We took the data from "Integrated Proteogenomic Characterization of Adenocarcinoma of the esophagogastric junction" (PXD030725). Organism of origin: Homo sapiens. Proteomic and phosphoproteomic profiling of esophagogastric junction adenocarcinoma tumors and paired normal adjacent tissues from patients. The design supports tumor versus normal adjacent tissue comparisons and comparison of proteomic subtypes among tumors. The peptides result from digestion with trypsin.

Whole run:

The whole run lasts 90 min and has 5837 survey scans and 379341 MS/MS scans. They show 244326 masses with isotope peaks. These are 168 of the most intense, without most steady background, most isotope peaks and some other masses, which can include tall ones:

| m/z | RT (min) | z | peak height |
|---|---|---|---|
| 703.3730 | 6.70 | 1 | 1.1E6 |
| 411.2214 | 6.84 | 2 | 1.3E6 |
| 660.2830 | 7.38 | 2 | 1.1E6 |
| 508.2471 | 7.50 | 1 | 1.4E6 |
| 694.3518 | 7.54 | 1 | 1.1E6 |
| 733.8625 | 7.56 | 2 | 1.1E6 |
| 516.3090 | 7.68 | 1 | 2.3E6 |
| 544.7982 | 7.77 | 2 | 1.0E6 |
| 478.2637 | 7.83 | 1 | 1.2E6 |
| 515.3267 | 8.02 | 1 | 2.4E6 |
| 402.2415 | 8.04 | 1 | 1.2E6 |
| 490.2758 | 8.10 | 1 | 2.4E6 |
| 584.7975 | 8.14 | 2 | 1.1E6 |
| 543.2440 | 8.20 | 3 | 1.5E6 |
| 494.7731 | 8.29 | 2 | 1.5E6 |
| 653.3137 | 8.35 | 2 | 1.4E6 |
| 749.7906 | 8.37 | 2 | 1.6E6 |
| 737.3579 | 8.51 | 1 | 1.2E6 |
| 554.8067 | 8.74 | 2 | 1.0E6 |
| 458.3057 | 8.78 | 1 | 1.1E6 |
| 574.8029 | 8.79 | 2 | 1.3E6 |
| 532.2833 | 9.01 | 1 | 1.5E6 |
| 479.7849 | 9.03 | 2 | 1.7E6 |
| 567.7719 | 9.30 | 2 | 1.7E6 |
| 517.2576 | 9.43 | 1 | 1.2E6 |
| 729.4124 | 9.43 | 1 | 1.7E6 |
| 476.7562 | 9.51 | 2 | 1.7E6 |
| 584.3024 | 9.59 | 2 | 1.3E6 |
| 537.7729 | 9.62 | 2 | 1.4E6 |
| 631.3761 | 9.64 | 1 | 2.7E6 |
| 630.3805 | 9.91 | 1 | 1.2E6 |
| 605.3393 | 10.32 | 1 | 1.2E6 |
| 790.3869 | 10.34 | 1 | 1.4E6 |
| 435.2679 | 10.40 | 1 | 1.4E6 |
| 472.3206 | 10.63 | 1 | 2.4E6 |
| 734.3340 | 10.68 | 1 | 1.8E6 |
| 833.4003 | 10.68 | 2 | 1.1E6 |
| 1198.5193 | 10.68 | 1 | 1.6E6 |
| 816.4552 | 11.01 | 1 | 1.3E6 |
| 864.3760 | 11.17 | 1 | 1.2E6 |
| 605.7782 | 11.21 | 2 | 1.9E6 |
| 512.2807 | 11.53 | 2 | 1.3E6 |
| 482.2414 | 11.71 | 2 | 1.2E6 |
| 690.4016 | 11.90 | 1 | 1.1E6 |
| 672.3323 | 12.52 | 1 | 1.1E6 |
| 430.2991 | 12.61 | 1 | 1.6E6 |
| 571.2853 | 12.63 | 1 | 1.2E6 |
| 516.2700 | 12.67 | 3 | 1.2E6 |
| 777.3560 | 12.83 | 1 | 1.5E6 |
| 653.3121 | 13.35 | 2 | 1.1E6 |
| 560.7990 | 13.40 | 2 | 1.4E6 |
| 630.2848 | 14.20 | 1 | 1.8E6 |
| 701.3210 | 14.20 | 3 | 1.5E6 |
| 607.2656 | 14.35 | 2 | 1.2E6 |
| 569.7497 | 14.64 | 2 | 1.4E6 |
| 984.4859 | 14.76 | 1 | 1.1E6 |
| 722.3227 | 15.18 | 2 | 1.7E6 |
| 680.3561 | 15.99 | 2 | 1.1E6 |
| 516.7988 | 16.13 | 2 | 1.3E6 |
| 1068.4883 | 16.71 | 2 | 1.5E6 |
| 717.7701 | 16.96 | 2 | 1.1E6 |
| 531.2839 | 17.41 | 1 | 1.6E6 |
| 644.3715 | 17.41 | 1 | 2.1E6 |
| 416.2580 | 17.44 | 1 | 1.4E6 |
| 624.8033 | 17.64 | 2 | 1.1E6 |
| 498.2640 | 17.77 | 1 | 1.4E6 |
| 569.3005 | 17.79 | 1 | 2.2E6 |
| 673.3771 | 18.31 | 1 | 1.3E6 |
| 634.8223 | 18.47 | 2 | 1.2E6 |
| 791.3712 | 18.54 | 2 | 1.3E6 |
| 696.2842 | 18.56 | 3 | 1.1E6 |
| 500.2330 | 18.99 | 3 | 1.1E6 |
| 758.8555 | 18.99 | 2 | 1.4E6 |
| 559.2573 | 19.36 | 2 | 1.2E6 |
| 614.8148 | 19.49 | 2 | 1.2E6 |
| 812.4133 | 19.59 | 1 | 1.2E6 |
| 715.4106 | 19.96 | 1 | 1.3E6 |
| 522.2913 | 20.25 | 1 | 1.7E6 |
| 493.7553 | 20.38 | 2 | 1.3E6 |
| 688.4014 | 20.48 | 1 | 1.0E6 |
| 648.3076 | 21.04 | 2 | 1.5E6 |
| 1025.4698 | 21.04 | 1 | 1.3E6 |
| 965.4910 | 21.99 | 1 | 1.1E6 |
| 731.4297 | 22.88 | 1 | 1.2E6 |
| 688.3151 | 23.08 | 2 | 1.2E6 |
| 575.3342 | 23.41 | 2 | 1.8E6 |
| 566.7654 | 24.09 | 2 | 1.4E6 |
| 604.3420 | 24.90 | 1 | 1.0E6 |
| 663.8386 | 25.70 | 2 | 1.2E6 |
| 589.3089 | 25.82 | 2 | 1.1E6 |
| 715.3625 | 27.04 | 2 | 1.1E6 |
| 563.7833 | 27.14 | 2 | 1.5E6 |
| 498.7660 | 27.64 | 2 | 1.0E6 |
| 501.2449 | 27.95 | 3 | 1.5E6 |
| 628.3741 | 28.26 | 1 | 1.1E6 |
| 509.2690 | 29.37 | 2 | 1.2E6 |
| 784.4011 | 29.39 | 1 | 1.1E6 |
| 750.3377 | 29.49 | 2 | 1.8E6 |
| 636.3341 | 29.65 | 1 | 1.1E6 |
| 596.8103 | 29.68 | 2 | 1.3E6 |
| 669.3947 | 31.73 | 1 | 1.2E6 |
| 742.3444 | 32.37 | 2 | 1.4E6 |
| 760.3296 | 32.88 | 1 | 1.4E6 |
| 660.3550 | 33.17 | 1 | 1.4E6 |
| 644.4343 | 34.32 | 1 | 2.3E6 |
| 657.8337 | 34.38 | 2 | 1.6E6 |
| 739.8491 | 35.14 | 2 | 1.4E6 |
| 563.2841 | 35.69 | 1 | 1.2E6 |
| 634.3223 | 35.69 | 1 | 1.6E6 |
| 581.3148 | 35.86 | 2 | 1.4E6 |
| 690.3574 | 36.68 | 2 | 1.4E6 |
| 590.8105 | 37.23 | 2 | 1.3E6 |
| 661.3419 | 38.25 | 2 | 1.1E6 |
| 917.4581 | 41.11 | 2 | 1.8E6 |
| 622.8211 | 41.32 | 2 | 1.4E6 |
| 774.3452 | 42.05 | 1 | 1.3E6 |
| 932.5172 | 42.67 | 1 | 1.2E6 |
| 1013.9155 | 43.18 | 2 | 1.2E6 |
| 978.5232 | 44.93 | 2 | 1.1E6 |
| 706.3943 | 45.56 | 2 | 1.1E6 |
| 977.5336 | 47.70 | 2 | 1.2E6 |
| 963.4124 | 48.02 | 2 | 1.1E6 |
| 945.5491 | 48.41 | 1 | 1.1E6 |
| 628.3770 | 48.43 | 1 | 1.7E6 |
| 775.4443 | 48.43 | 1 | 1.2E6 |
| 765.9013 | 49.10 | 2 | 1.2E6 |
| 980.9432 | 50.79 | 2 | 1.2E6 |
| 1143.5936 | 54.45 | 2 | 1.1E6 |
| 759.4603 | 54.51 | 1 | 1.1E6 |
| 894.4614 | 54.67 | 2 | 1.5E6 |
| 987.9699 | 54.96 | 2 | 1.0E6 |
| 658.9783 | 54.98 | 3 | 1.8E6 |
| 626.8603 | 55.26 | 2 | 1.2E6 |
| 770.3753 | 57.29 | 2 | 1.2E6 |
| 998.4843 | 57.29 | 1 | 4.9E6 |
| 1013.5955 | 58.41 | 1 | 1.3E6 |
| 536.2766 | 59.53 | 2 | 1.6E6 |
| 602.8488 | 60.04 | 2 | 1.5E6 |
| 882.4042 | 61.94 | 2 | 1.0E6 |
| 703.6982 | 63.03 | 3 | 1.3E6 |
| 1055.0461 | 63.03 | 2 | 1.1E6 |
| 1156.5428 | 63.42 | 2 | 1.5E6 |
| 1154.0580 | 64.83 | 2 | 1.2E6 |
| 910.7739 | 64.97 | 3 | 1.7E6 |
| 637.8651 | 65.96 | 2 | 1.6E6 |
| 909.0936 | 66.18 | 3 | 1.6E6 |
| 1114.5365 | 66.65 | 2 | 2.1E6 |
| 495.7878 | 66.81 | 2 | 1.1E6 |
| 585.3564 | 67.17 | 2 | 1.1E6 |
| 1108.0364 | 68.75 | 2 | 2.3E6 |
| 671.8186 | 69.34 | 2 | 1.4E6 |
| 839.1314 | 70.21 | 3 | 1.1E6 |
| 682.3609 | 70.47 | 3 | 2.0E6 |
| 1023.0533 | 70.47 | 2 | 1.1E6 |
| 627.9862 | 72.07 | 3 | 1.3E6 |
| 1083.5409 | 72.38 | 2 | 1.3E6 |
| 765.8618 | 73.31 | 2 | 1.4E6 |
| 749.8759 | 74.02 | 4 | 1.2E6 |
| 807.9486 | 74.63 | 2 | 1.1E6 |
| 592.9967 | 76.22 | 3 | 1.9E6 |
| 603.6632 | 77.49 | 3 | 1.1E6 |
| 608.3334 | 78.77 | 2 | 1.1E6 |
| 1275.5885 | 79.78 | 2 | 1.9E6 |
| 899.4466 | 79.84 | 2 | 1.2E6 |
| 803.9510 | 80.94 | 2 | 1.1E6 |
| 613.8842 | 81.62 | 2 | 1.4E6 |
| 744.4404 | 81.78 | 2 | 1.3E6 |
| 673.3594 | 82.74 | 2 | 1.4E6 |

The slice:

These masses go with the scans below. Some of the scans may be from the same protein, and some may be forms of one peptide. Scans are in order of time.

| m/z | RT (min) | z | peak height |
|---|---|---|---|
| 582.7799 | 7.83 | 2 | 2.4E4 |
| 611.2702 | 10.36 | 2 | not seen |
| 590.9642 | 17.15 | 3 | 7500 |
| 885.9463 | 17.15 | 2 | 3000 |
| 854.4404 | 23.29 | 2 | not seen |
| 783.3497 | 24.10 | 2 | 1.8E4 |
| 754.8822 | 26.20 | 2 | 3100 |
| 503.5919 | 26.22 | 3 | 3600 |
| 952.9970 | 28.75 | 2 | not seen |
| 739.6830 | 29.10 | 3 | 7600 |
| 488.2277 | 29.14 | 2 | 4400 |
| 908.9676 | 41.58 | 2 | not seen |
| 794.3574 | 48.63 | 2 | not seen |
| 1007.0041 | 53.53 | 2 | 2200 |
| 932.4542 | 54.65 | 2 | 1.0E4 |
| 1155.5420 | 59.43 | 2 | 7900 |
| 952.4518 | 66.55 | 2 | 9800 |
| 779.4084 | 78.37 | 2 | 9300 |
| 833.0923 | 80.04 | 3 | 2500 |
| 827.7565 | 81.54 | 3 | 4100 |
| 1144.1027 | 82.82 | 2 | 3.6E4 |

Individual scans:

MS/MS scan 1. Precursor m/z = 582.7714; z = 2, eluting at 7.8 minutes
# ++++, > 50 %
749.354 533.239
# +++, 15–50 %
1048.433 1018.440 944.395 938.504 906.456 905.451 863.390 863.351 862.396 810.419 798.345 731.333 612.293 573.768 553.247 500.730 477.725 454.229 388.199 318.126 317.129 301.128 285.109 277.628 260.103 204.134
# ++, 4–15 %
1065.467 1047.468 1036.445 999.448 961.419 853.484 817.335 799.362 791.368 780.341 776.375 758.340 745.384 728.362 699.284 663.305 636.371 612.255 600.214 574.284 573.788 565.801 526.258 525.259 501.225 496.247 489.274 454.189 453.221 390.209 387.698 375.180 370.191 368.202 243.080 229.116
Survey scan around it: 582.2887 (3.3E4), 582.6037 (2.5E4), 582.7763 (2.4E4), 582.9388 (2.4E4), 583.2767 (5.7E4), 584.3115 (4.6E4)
Marked peaks: 533.239 y10++ | 749.354 y7 | 612.293 y6 | 454.229 y4 | 317.129 b3 | 905.451 y9 | 204.134 y2 | 1018.440 b10 | 573.768 precursor-H2O++ | 798.345 b8 | 260.103 b2 | 1048.433 y10-NH3 | 731.333 y7-H2O | 553.247 b5 | 375.180 y7++ | 780.341 b8-H2O | 1047.468 y10-H2O | 961.419 b9 | 453.221 y9++ | 525.259 a5 | 1065.467 y10
Best match: VC[Carbamidomethyl]GVHGTSYGK (99%)

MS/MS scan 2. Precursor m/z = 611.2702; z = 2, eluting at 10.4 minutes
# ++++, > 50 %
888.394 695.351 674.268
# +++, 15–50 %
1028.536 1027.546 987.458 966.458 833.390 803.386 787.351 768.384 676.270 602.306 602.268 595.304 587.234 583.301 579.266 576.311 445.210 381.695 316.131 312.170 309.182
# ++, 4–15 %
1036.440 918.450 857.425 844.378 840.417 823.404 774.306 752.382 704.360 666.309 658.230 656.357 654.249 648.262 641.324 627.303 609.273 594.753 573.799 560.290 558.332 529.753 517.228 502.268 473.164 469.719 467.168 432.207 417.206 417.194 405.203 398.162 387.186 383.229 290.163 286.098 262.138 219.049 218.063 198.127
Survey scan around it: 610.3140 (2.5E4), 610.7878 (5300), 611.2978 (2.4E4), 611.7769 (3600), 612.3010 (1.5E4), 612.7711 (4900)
Marked peaks: 674.268 y5 | 888.394 y7 | 587.234 y4 | 987.458 y8 | 602.268 precursor-H2O++ | 316.131 b3-H2O | 787.351 y6
Best match: M[Oxidation]SVTLSC[Carbamidomethyl]DHR (99%)

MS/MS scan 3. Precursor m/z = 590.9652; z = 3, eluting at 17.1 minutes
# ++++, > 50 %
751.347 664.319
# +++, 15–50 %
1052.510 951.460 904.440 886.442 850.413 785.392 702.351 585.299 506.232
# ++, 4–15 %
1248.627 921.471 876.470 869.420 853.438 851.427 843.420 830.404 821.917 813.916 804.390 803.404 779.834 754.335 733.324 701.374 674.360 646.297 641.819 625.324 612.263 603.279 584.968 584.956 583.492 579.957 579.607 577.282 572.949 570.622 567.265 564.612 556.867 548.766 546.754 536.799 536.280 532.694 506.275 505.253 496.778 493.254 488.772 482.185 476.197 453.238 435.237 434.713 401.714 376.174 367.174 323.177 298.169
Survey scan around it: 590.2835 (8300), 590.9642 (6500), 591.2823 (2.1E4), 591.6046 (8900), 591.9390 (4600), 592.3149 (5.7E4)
Marked peaks: 751.347 y7 | 664.319 y6 | 1052.510 y10 | 951.460 y9 | 506.232 b5-NH3 | 702.351 b7-NH3 | 850.413 y8 | 505.253 b5-H2O | 577.282 y5 | 921.471 b9 | 584.968 precursor-H2O+++ | 821.917 y16++ | 435.237 int(TVHP) | 646.297 y6-H2O | 376.174 y7++ | 803.404 b8-NH3 | 1248.627 y12 | 701.374 b7-H2O | 401.714 b8-H2O++ | 367.174 y7-H2O++
Best match: QGTVHPVTTVSSSDVEK (99%)

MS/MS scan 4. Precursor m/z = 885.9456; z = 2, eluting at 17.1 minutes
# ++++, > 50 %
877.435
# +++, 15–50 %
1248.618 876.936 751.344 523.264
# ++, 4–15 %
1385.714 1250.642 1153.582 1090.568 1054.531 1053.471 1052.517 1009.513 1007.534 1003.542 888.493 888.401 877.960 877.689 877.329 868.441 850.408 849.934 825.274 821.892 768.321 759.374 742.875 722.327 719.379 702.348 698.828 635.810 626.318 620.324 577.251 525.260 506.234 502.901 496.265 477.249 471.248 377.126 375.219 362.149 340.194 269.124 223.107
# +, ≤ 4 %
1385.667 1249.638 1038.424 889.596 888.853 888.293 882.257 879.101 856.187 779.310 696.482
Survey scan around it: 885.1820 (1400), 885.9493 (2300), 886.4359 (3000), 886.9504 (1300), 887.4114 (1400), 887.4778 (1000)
The same neutral mass as scan 3, at another charge and at about the same time. Shared peaks include scan 3's y7, y8, y10 and y12.
Marked peaks: 877.435 precursor-NH3++ | 876.936 precursor-H2O++ | 1248.618 y12 | 523.264 b5 | 751.344 y7 | 719.379 b7 | 506.234 b5-NH3 | 702.348 b7-NH3 | 620.324 b6 | 1090.568 b11-NH3 | 742.875 y14++ | 850.408 y8 | 375.219 y3 | 1052.517 y10 | 377.126 int(SSSD) | 698.828 b14++ | 269.124 b3-H2O | 1385.714 y13
Best match: QGTVHPVTTVSSSDVEK (99%)

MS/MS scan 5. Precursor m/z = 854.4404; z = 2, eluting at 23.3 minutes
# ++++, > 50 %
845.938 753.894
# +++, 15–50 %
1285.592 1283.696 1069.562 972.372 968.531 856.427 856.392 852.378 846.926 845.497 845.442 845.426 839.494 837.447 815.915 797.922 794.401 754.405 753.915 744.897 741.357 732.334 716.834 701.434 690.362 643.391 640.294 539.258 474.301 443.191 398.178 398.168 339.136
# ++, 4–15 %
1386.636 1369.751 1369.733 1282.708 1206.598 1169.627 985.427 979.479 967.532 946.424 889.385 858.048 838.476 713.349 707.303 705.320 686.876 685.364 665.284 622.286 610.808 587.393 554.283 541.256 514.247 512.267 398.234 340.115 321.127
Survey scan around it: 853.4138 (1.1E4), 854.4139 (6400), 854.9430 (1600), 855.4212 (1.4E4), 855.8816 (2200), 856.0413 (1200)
Marked peaks: 845.938 precursor-NH3++ | 701.434 y6 | 753.915 y13++ | 852.378 b8-H2O | 339.136 b3 | 640.294 b6 | 539.258 b5 | 744.897 y13-H2O++ | 474.301 y4 | 741.357 b7 | 845.442 precursor-H2O++ | 321.127 b3-H2O | 1169.627 y10 | 838.476 y7 | 1282.708 y11 | 685.364 y12++ | 587.393 y5 | 1369.751 y12 | 622.286 b6-H2O | 967.532 y8
Best match: NSHSLTTEHNLSVLR (99%)

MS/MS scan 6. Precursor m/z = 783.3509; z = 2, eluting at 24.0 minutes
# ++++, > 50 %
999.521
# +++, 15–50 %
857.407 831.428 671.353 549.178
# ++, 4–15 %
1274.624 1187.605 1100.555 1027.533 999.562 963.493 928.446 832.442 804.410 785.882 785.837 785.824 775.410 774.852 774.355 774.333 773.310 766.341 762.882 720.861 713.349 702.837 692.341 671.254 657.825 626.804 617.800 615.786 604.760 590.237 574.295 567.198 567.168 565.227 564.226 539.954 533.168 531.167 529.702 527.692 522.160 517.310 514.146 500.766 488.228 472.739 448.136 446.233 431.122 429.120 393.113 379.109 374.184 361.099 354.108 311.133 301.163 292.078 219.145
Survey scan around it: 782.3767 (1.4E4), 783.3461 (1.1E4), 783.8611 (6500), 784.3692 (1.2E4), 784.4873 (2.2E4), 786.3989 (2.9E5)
Marked peaks: 999.521 y10 | 549.178 b5-H2O | 831.428 y8 | 379.109 b3 | 774.852 precursor-NH3++ | 774.355 precursor-H2O++ | 1187.605 y12 | 1274.624 y13 | 292.078 b2 | 448.136 b4-H2O | 567.198 b5 | 1100.555 y11 | 361.099 b3-H2O | 574.295 y5
Best match: C[Carbamidomethyl]MSSTPAGSIEAQAR (90%)

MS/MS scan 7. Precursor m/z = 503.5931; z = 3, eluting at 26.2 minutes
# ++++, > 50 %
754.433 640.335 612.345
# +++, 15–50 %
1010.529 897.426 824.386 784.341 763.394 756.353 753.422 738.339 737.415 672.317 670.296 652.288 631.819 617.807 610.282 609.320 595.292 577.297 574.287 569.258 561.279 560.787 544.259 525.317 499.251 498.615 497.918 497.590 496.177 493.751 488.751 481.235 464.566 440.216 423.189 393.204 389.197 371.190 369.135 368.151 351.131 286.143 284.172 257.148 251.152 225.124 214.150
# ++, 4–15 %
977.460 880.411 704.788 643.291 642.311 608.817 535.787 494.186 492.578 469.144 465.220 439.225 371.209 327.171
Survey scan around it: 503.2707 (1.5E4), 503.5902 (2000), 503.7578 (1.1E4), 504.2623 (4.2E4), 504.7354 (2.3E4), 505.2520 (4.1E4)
Marked peaks: 640.335 y5 | 753.422 y6 | 499.251 b4 | 525.317 y4 | 481.235 b4-H2O | 561.279 y9-NH3++ | 284.172 y2 | 371.190 b3 | 756.353 b6 | 497.918 precursor-NH3+++ | 738.339 b6-H2O | 1010.529 y8 | 497.590 precursor-H2O+++ | 560.787 y9-H2O++ | 610.282 b5-H2O
Best match: QELQEQLDLQHK (99%)

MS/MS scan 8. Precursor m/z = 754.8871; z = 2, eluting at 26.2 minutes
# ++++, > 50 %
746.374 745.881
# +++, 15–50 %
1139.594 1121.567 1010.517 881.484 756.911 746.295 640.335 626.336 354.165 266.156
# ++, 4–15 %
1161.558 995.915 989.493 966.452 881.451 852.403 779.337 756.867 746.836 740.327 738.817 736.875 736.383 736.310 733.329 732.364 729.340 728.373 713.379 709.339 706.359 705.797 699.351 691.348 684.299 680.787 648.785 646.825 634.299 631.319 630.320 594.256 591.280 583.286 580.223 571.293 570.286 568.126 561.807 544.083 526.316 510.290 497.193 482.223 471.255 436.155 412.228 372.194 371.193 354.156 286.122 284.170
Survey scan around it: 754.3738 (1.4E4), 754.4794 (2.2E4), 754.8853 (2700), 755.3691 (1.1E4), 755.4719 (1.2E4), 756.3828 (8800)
The same neutral mass as scan 7, in a different charge state and at about the same time. The peaks in common include scan 7's b3, y2, y5 and y8.
Marked peaks: 746.374 precursor-NH3++ | 745.881 precursor-H2O++ | 640.335 y5 | 626.336 y10++ | 1010.517 y8 | 1121.567 y9-NH3 | 881.484 y7 | 354.165 b3-NH3 | 966.452 b8-H2O | 284.170 y2 | 852.403 b7-NH3 | 412.228 y3 | 371.193 b3 | 482.223 b4-NH3 | 736.383 y6-NH3
Best match: QELQEQLDLQHK (99%)

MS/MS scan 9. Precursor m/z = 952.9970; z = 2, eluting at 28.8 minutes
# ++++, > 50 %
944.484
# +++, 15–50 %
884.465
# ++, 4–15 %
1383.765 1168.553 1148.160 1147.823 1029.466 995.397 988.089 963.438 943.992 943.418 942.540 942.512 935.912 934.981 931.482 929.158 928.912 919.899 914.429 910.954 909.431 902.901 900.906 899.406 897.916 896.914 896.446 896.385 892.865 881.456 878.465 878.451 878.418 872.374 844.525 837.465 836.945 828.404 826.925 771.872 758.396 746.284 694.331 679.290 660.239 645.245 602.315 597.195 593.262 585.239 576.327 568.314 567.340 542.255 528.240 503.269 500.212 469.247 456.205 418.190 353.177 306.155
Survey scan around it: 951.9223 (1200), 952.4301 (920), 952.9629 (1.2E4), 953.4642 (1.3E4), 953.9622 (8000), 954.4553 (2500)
Marked peaks: 944.484 precursor-NH3++ | 884.465 y16++ | 943.992 precursor-H2O++ | 593.262 b6 | 942.540 y8 | 826.925 y15-H2O++ | 306.155 b3 | 963.438 b9 | 456.205 int(PASEA) | 1383.765 y12
Best match: HPASEAEIQPQTQVTLR (90%)

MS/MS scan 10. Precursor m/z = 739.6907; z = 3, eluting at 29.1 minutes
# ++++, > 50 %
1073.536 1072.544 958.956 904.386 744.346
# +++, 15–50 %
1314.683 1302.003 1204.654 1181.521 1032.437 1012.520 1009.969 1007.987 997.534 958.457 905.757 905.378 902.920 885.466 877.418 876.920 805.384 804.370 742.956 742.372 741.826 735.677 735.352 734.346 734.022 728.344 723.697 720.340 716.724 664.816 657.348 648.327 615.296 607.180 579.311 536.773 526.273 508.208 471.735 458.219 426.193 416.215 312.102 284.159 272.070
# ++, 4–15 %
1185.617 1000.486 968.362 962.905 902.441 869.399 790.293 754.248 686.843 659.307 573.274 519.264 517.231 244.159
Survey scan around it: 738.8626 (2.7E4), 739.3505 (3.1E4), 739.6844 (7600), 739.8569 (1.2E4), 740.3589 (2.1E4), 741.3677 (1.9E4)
Marked peaks: 904.386 y8 | 744.346 y7 | 958.956 y17++ M+1 | 1072.544 b10 | 958.457 y17++ | 1032.437 y9 | 877.418 y16++ M+1 | 1007.987 y18++ | 876.920 y16++ | 734.022 precursor-NH3+++ | 657.348 b12++ | 284.159 b3-H2O | 536.773 b10++ | 508.208 y9-NH3++ | 804.370 y15-NH3++ | 728.344 b13-H2O++ | 416.215 y4 | 1185.617 b11 | 573.274 y10++
Best match: TTVYQGHTALLQC[Carbamidomethyl]EAQGDPK (90%)

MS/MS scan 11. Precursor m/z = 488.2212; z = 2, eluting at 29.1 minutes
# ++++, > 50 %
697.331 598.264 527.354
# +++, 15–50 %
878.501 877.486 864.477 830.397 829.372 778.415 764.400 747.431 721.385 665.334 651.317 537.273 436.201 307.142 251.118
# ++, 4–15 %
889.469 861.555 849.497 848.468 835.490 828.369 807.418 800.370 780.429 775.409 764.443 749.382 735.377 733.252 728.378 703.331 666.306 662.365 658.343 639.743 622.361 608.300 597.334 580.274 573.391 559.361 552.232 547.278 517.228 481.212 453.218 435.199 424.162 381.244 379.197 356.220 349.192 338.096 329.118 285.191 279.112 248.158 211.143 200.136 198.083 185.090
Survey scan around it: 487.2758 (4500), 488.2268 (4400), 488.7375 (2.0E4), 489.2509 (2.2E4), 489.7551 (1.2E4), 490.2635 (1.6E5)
Marked peaks: 598.264 b5 | 697.331 y6 | 251.118 a2 | 307.142 y2 | 828.369 y7 | 435.199 y4 | 279.112 b2
Best match: FMVYGAC[Carbamidomethyl]K (99%)

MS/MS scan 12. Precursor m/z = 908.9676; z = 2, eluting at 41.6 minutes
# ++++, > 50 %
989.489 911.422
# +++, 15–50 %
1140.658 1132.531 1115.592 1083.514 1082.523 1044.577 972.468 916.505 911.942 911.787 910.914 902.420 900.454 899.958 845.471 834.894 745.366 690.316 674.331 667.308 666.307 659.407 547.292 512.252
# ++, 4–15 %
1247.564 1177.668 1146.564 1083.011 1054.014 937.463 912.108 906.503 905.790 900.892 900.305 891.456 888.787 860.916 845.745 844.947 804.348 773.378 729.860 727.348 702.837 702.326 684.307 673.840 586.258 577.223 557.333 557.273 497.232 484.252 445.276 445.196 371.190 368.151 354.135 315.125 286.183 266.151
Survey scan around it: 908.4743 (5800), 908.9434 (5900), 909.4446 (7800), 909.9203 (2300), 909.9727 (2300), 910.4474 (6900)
Marked peaks: 900.454 precursor-NH3++ | 1044.577 y10 | 845.471 y8 | 899.958 precursor-H2O++ | 674.331 a6 | 916.505 y9 | 745.366 a7 | 972.468 b9 | 1115.592 y11 | 659.407 y6 | 773.378 b7 | 702.326 b6 | 684.307 b6-H2O | 445.276 y4
Best match: EKEDSLAQAGETINALK (90%)

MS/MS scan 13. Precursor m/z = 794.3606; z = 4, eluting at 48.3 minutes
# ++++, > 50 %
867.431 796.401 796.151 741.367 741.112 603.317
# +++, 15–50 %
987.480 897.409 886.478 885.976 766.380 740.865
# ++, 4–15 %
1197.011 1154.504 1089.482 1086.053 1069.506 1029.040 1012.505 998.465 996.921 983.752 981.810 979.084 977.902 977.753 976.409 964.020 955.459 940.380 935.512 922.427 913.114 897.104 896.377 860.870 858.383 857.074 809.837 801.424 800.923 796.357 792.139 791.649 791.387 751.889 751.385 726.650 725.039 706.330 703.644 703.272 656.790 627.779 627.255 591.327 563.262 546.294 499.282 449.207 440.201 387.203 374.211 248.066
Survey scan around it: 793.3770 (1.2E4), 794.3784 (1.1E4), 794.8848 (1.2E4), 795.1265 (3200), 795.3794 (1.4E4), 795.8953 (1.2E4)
Marked peaks: 867.431 y8 | 603.317 y6 | 766.380 y7 | 998.465 y9 | 1069.506 y10 | 546.294 y5 | 387.203 b3 | 374.211 y3 | 1154.504 b20++
Best match: ILC[Carbamidomethyl]SESASTFHSHC[Carbamidomethyl]LNFNAMTYGATQAR (90%)

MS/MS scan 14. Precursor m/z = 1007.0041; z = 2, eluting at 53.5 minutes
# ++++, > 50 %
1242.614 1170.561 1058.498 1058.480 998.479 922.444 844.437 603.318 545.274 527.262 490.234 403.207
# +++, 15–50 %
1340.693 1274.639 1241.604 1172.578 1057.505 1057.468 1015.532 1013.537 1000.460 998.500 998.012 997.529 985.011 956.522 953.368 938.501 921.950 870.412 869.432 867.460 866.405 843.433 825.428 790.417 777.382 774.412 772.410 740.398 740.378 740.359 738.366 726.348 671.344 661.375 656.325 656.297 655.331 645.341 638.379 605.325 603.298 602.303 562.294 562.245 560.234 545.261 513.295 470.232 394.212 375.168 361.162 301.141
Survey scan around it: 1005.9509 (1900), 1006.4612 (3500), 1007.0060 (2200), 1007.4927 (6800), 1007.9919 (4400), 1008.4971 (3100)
Marked peaks: 922.444 y16++ M+1 | 490.234 y4 | 527.262 b5-H2O | 1170.561 y10 | 603.318 y5 | 545.274 b5 | 403.207 y3 | 1058.480 y9 M+1 | 772.410 b7 | 1057.468 y9 | 843.433 b8 | 921.950 y16++ | 1241.604 y11 | 998.500 precursor-NH3++ | 1340.693 y12 | 740.378 y6 | 1000.460 y8 | 869.432 y7 | 656.297 b6-NH3 | 726.348 y13-NH3++ | 998.012 precursor-H2O++ | 938.501 b9-H2O | 655.331 b6-H2O | 1013.537 b10 | 956.522 b9 | 375.168 int(LC[Carbamidomethyl]T) | 825.428 b8-H2O
Best match: VALC[Carbamidomethyl]TQVALGMEHLSNNR (99%)

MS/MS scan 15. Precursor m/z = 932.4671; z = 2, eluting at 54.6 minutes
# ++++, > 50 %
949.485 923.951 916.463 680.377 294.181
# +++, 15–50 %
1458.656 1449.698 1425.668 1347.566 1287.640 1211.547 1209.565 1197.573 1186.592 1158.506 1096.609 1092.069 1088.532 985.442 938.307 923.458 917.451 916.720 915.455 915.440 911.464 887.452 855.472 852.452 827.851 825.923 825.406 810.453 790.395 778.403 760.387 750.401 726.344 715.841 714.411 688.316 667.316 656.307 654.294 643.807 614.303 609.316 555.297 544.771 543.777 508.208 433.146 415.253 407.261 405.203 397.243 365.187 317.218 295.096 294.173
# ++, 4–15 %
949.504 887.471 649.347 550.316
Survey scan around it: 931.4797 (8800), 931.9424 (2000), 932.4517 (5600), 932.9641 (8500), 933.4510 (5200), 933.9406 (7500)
Marked peaks: 923.951 precursor-NH3++ | 949.485 y8 | 294.181 y2 | 680.377 y5 | 760.387 b7-H2O | 656.307 int(PGDC[Carbamidomethyl]LI) | 643.807 y11++ | 543.777 y9++ | 397.243 b4-H2O | 415.253 b4 | 407.261 y3 | 915.455 b8 | 778.403 b7 | 923.458 precursor-H2O++ | 825.406 y14++ | 750.401 a7 | 1449.698 y12 | 1197.573 y10-H2O | 649.347 b6
Best match: LTSLYAEHPGDC[Carbamidomethyl]LIFK (99%)

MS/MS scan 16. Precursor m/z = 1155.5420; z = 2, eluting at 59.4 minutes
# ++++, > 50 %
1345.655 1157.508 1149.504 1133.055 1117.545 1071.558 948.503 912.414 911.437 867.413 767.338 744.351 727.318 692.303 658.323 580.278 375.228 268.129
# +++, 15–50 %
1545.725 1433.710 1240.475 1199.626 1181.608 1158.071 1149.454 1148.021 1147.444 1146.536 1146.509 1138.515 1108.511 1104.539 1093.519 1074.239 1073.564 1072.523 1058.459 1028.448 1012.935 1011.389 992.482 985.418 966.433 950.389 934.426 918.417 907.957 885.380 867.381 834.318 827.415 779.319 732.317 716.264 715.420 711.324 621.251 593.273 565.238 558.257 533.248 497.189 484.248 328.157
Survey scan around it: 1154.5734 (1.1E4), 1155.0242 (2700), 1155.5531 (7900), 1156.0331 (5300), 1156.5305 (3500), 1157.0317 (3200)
Marked peaks: 692.303 b6-H2O | 580.278 y4 | 911.437 y7 | 767.338 b7 | 1146.536 precursor-H2O++ | 1058.459 b9 | 907.957 y15++
Best match: AC[Carbamidomethyl]YTLTGYQIDITTENQYR (60%) or DFSPSSAKRQQETAAAETETR (10%)
More than one peptide fits the precursor and some of the fragments.

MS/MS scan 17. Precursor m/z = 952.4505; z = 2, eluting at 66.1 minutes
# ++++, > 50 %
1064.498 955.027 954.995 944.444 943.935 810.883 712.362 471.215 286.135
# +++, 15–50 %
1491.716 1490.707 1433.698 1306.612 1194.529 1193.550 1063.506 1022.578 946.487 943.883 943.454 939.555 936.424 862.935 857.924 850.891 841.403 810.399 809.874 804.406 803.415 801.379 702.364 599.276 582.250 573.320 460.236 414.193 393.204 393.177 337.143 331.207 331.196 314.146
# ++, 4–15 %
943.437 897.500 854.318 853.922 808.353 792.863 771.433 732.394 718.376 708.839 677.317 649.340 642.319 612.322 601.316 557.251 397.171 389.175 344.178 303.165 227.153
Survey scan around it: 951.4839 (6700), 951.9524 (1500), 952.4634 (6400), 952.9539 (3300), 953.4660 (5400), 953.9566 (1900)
Marked peaks: 944.444 precursor-NH3++ M+1 | 712.362 b7 | 286.135 b3 | 471.215 b5 | 943.935 precursor-NH3++ | 702.364 y6 | 599.276 b6 | 414.193 b4 | 803.415 y7 | 801.379 y14-NH3++ | 573.320 y5 | 582.250 b6-NH3 | 1063.506 y9 | 1490.707 y13 | 841.403 b8 | 460.236 y4 | 314.146 int(QGQ) | 331.196 y3 | 809.874 y14++ | 943.454 precursor-H2O++ | 857.924 y15-NH3++ | 1433.698 y12 | 397.171 b4-NH3 | 708.839 y12-NH3++ | 344.178 int(TEL)
Best match: DGLQGQLEEMTELESPK (99%)

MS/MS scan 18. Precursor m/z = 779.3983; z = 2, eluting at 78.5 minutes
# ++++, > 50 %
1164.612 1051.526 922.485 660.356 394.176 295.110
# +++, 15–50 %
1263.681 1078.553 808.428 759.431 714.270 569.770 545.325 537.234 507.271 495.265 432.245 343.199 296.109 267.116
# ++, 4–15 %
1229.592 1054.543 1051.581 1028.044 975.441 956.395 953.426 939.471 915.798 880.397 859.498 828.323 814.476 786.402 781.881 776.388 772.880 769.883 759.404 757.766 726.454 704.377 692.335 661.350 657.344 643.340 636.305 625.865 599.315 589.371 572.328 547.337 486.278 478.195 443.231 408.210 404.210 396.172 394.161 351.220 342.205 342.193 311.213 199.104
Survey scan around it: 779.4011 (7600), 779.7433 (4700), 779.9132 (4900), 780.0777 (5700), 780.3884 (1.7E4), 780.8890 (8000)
Marked peaks: 1051.526 y9 | 922.485 y8 | 1164.612 y10 | 295.110 b2 | 394.176 b3 | 660.356 y6 | 267.116 a2 | 759.431 y7 | 432.245 y4 | 545.325 y5 | 1263.681 y11 | 636.305 b5
Best match: YMVLEYVDLGDLK (99%)

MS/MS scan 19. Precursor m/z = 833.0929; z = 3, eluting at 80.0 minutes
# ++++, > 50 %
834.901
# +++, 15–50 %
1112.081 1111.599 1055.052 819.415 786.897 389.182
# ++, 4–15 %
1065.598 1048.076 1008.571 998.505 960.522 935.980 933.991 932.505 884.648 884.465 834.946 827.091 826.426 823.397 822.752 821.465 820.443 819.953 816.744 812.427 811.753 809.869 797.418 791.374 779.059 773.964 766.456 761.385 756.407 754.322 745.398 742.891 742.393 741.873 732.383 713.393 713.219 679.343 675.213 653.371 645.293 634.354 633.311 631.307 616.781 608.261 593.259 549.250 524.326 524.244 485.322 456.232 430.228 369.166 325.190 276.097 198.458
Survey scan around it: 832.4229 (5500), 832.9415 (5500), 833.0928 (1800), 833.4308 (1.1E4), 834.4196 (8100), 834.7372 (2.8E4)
Marked peaks: 389.182 b3 | 1055.052 y18++ | 1111.599 y19++ | 998.505 y17++ | 631.307 b5 | 653.371 y5 | 1065.598 y9 | 933.991 y16++ | 766.456 y6 | 745.398 y13++ | 524.326 y4 | 827.091 precursor-H2O+++ | 616.781 b10++ | 1008.571 y8 | 276.097 b2 | 608.261 b10-NH3++ | 811.753 precursor-CH4SO+++ | 809.869 b14++
Best match: M[Oxidation]QLLETEFSHTVGELIEVHLR (99%)

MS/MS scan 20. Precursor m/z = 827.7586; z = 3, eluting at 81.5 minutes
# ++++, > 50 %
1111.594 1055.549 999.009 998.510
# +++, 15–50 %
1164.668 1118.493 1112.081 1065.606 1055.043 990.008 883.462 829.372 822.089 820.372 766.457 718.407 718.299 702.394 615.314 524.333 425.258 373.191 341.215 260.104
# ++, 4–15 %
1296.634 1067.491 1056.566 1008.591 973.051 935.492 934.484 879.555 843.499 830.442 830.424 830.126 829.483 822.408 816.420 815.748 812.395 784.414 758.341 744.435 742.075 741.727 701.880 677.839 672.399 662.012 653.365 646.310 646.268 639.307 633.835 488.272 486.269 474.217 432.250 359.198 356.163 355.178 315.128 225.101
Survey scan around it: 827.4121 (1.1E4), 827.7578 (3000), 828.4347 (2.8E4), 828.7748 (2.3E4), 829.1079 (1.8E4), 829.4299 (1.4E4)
Compared with scan 19, this peptide measures about 16.00 Da lighter. Recurring here: scan 19's y4, y5, y6, y8, y9, y17++, y18++ and y19++. Shifted by that mass: scan 19's b5 to 615.314.
Marked peaks: 999.009 y17++ M+1 | 1111.594 y19++ | 998.510 y17++ | 260.104 b2 | 1055.043 y18++ | 766.457 y6 | 822.089 precursor-NH3+++ | 1065.606 y9 | 990.008 y17-NH3++ | 373.191 b3 | 883.462 y15++ | 425.258 y3 | 1164.668 y10 | 615.314 b5 | 524.333 y4 | 879.555 y7 | 486.269 b4 | 653.365 y5 | 355.178 b3-H2O | 356.163 b3-NH3 | 1008.591 y8 | 701.880 y12++
Best match: MQLLETEFSHTVGELIEVHLR (99%)

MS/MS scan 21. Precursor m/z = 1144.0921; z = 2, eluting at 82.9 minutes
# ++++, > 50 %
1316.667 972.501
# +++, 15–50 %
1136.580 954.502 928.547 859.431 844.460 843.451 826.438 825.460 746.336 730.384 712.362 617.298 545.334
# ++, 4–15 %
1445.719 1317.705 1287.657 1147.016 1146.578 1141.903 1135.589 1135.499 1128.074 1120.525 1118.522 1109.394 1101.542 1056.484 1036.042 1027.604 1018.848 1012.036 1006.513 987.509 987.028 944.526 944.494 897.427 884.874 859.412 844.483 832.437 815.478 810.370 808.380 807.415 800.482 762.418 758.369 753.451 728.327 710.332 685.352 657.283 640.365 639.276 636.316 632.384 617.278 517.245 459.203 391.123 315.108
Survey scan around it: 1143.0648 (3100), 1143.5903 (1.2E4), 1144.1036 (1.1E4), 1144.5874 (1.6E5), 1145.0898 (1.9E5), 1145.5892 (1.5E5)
Marked peaks: 545.334 y5 | 928.547 y9 | 1135.589 precursor-NH3++ | 810.370 b8-NH3 | 728.327 b7 | 1118.522 b11 | 800.482 y8 | 657.283 b6 | 1027.604 y10 | 639.276 b6-H2O
Best match: SIN[Deamidated]PDEAVAYGAAVQAAILIGDK (45%)

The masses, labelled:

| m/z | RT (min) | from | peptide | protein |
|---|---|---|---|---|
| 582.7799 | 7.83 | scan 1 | VC[Carbamidomethyl]GVHGTSYGK | PARP12 |
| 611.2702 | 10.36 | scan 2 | M[Oxidation]SVTLSC[Carbamidomethyl]DHR | DLAT |
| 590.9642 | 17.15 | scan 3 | QGTVHPVTTVSSSDVEK | PARP12 |
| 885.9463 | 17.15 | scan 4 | QGTVHPVTTVSSSDVEK | PARP12 |
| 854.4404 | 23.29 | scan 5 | NSHSLTTEHNLSVLR | PARP12 |
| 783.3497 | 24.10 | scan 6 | C[Carbamidomethyl]MSSTPAGSIEAQAR | PTK7 |
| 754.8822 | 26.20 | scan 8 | QELQEQLDLQHK | MAD1L1 |
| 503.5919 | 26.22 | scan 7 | QELQEQLDLQHK | MAD1L1 |
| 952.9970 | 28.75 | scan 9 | HPASEAEIQPQTQVTLR | PTK7 |
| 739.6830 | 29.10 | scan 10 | TTVYQGHTALLQC[Carbamidomethyl]EAQGDPK | PTK7 |
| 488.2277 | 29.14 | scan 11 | FMVYGAC[Carbamidomethyl]K | PARP12 |
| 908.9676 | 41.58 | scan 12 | EKEDSLAQAGETINALK | MAD1L1 |
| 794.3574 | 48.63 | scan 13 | ILC[Carbamidomethyl]SESASTFHSHC[Carbamidomethyl]LNFNAMTYGATQAR | PARP12 |
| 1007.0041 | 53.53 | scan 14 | VALC[Carbamidomethyl]TQVALGMEHLSNNR | PTK7 |
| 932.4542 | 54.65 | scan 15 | LTSLYAEHPGDC[Carbamidomethyl]LIFK | MAD1L1 |
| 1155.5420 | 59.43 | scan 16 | AC[Carbamidomethyl]YTLTGYQIDITTENQYR (uncertain) | MAD1L1, if the peptide is right |
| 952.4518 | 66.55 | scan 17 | DGLQGQLEEMTELESPK | KRTCAP3 (or a close relative) |
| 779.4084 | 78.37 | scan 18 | YMVLEYVDLGDLK | PTK7 |
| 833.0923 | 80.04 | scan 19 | M[Oxidation]QLLETEFSHTVGELIEVHLR | MAD1L1 |
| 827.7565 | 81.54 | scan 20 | MQLLETEFSHTVGELIEVHLR | MAD1L1 |
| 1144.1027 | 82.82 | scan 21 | SIN[Deamidated]PDEAVAYGAAVQAAILIGDK (only a guess) | HSPA2, if the peptide is right |

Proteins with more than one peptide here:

- Scans 1, 3, 4, 5, 11 and 13: 5 peptides of Protein mono-ADP-ribosyltransferase PARP12 (PARP12, Q9H0J9). These scans cover residues 97-104, 114-128, 330-357, 394-410 and 583-593 of its 701 residues.
- Scans 6, 9, 10, 14 and 18: 5 peptides of Inactive tyrosine-protein kinase 7 (PTK7, Q13308). These scans cover residues 133-149, 481-495, 601-620, 872-884 and 908-925 of its 1070 residues.
- Scans 7, 8, 12, 15, 19 and 20: 4 peptides of Mitotic spindle assembly checkpoint protein MAD1 (MAD1L1, Q9Y6D9). These scans cover residues 147-163, 188-199, 651-666 and 675-695 of its 718 residues. Scan 16 may belong here too.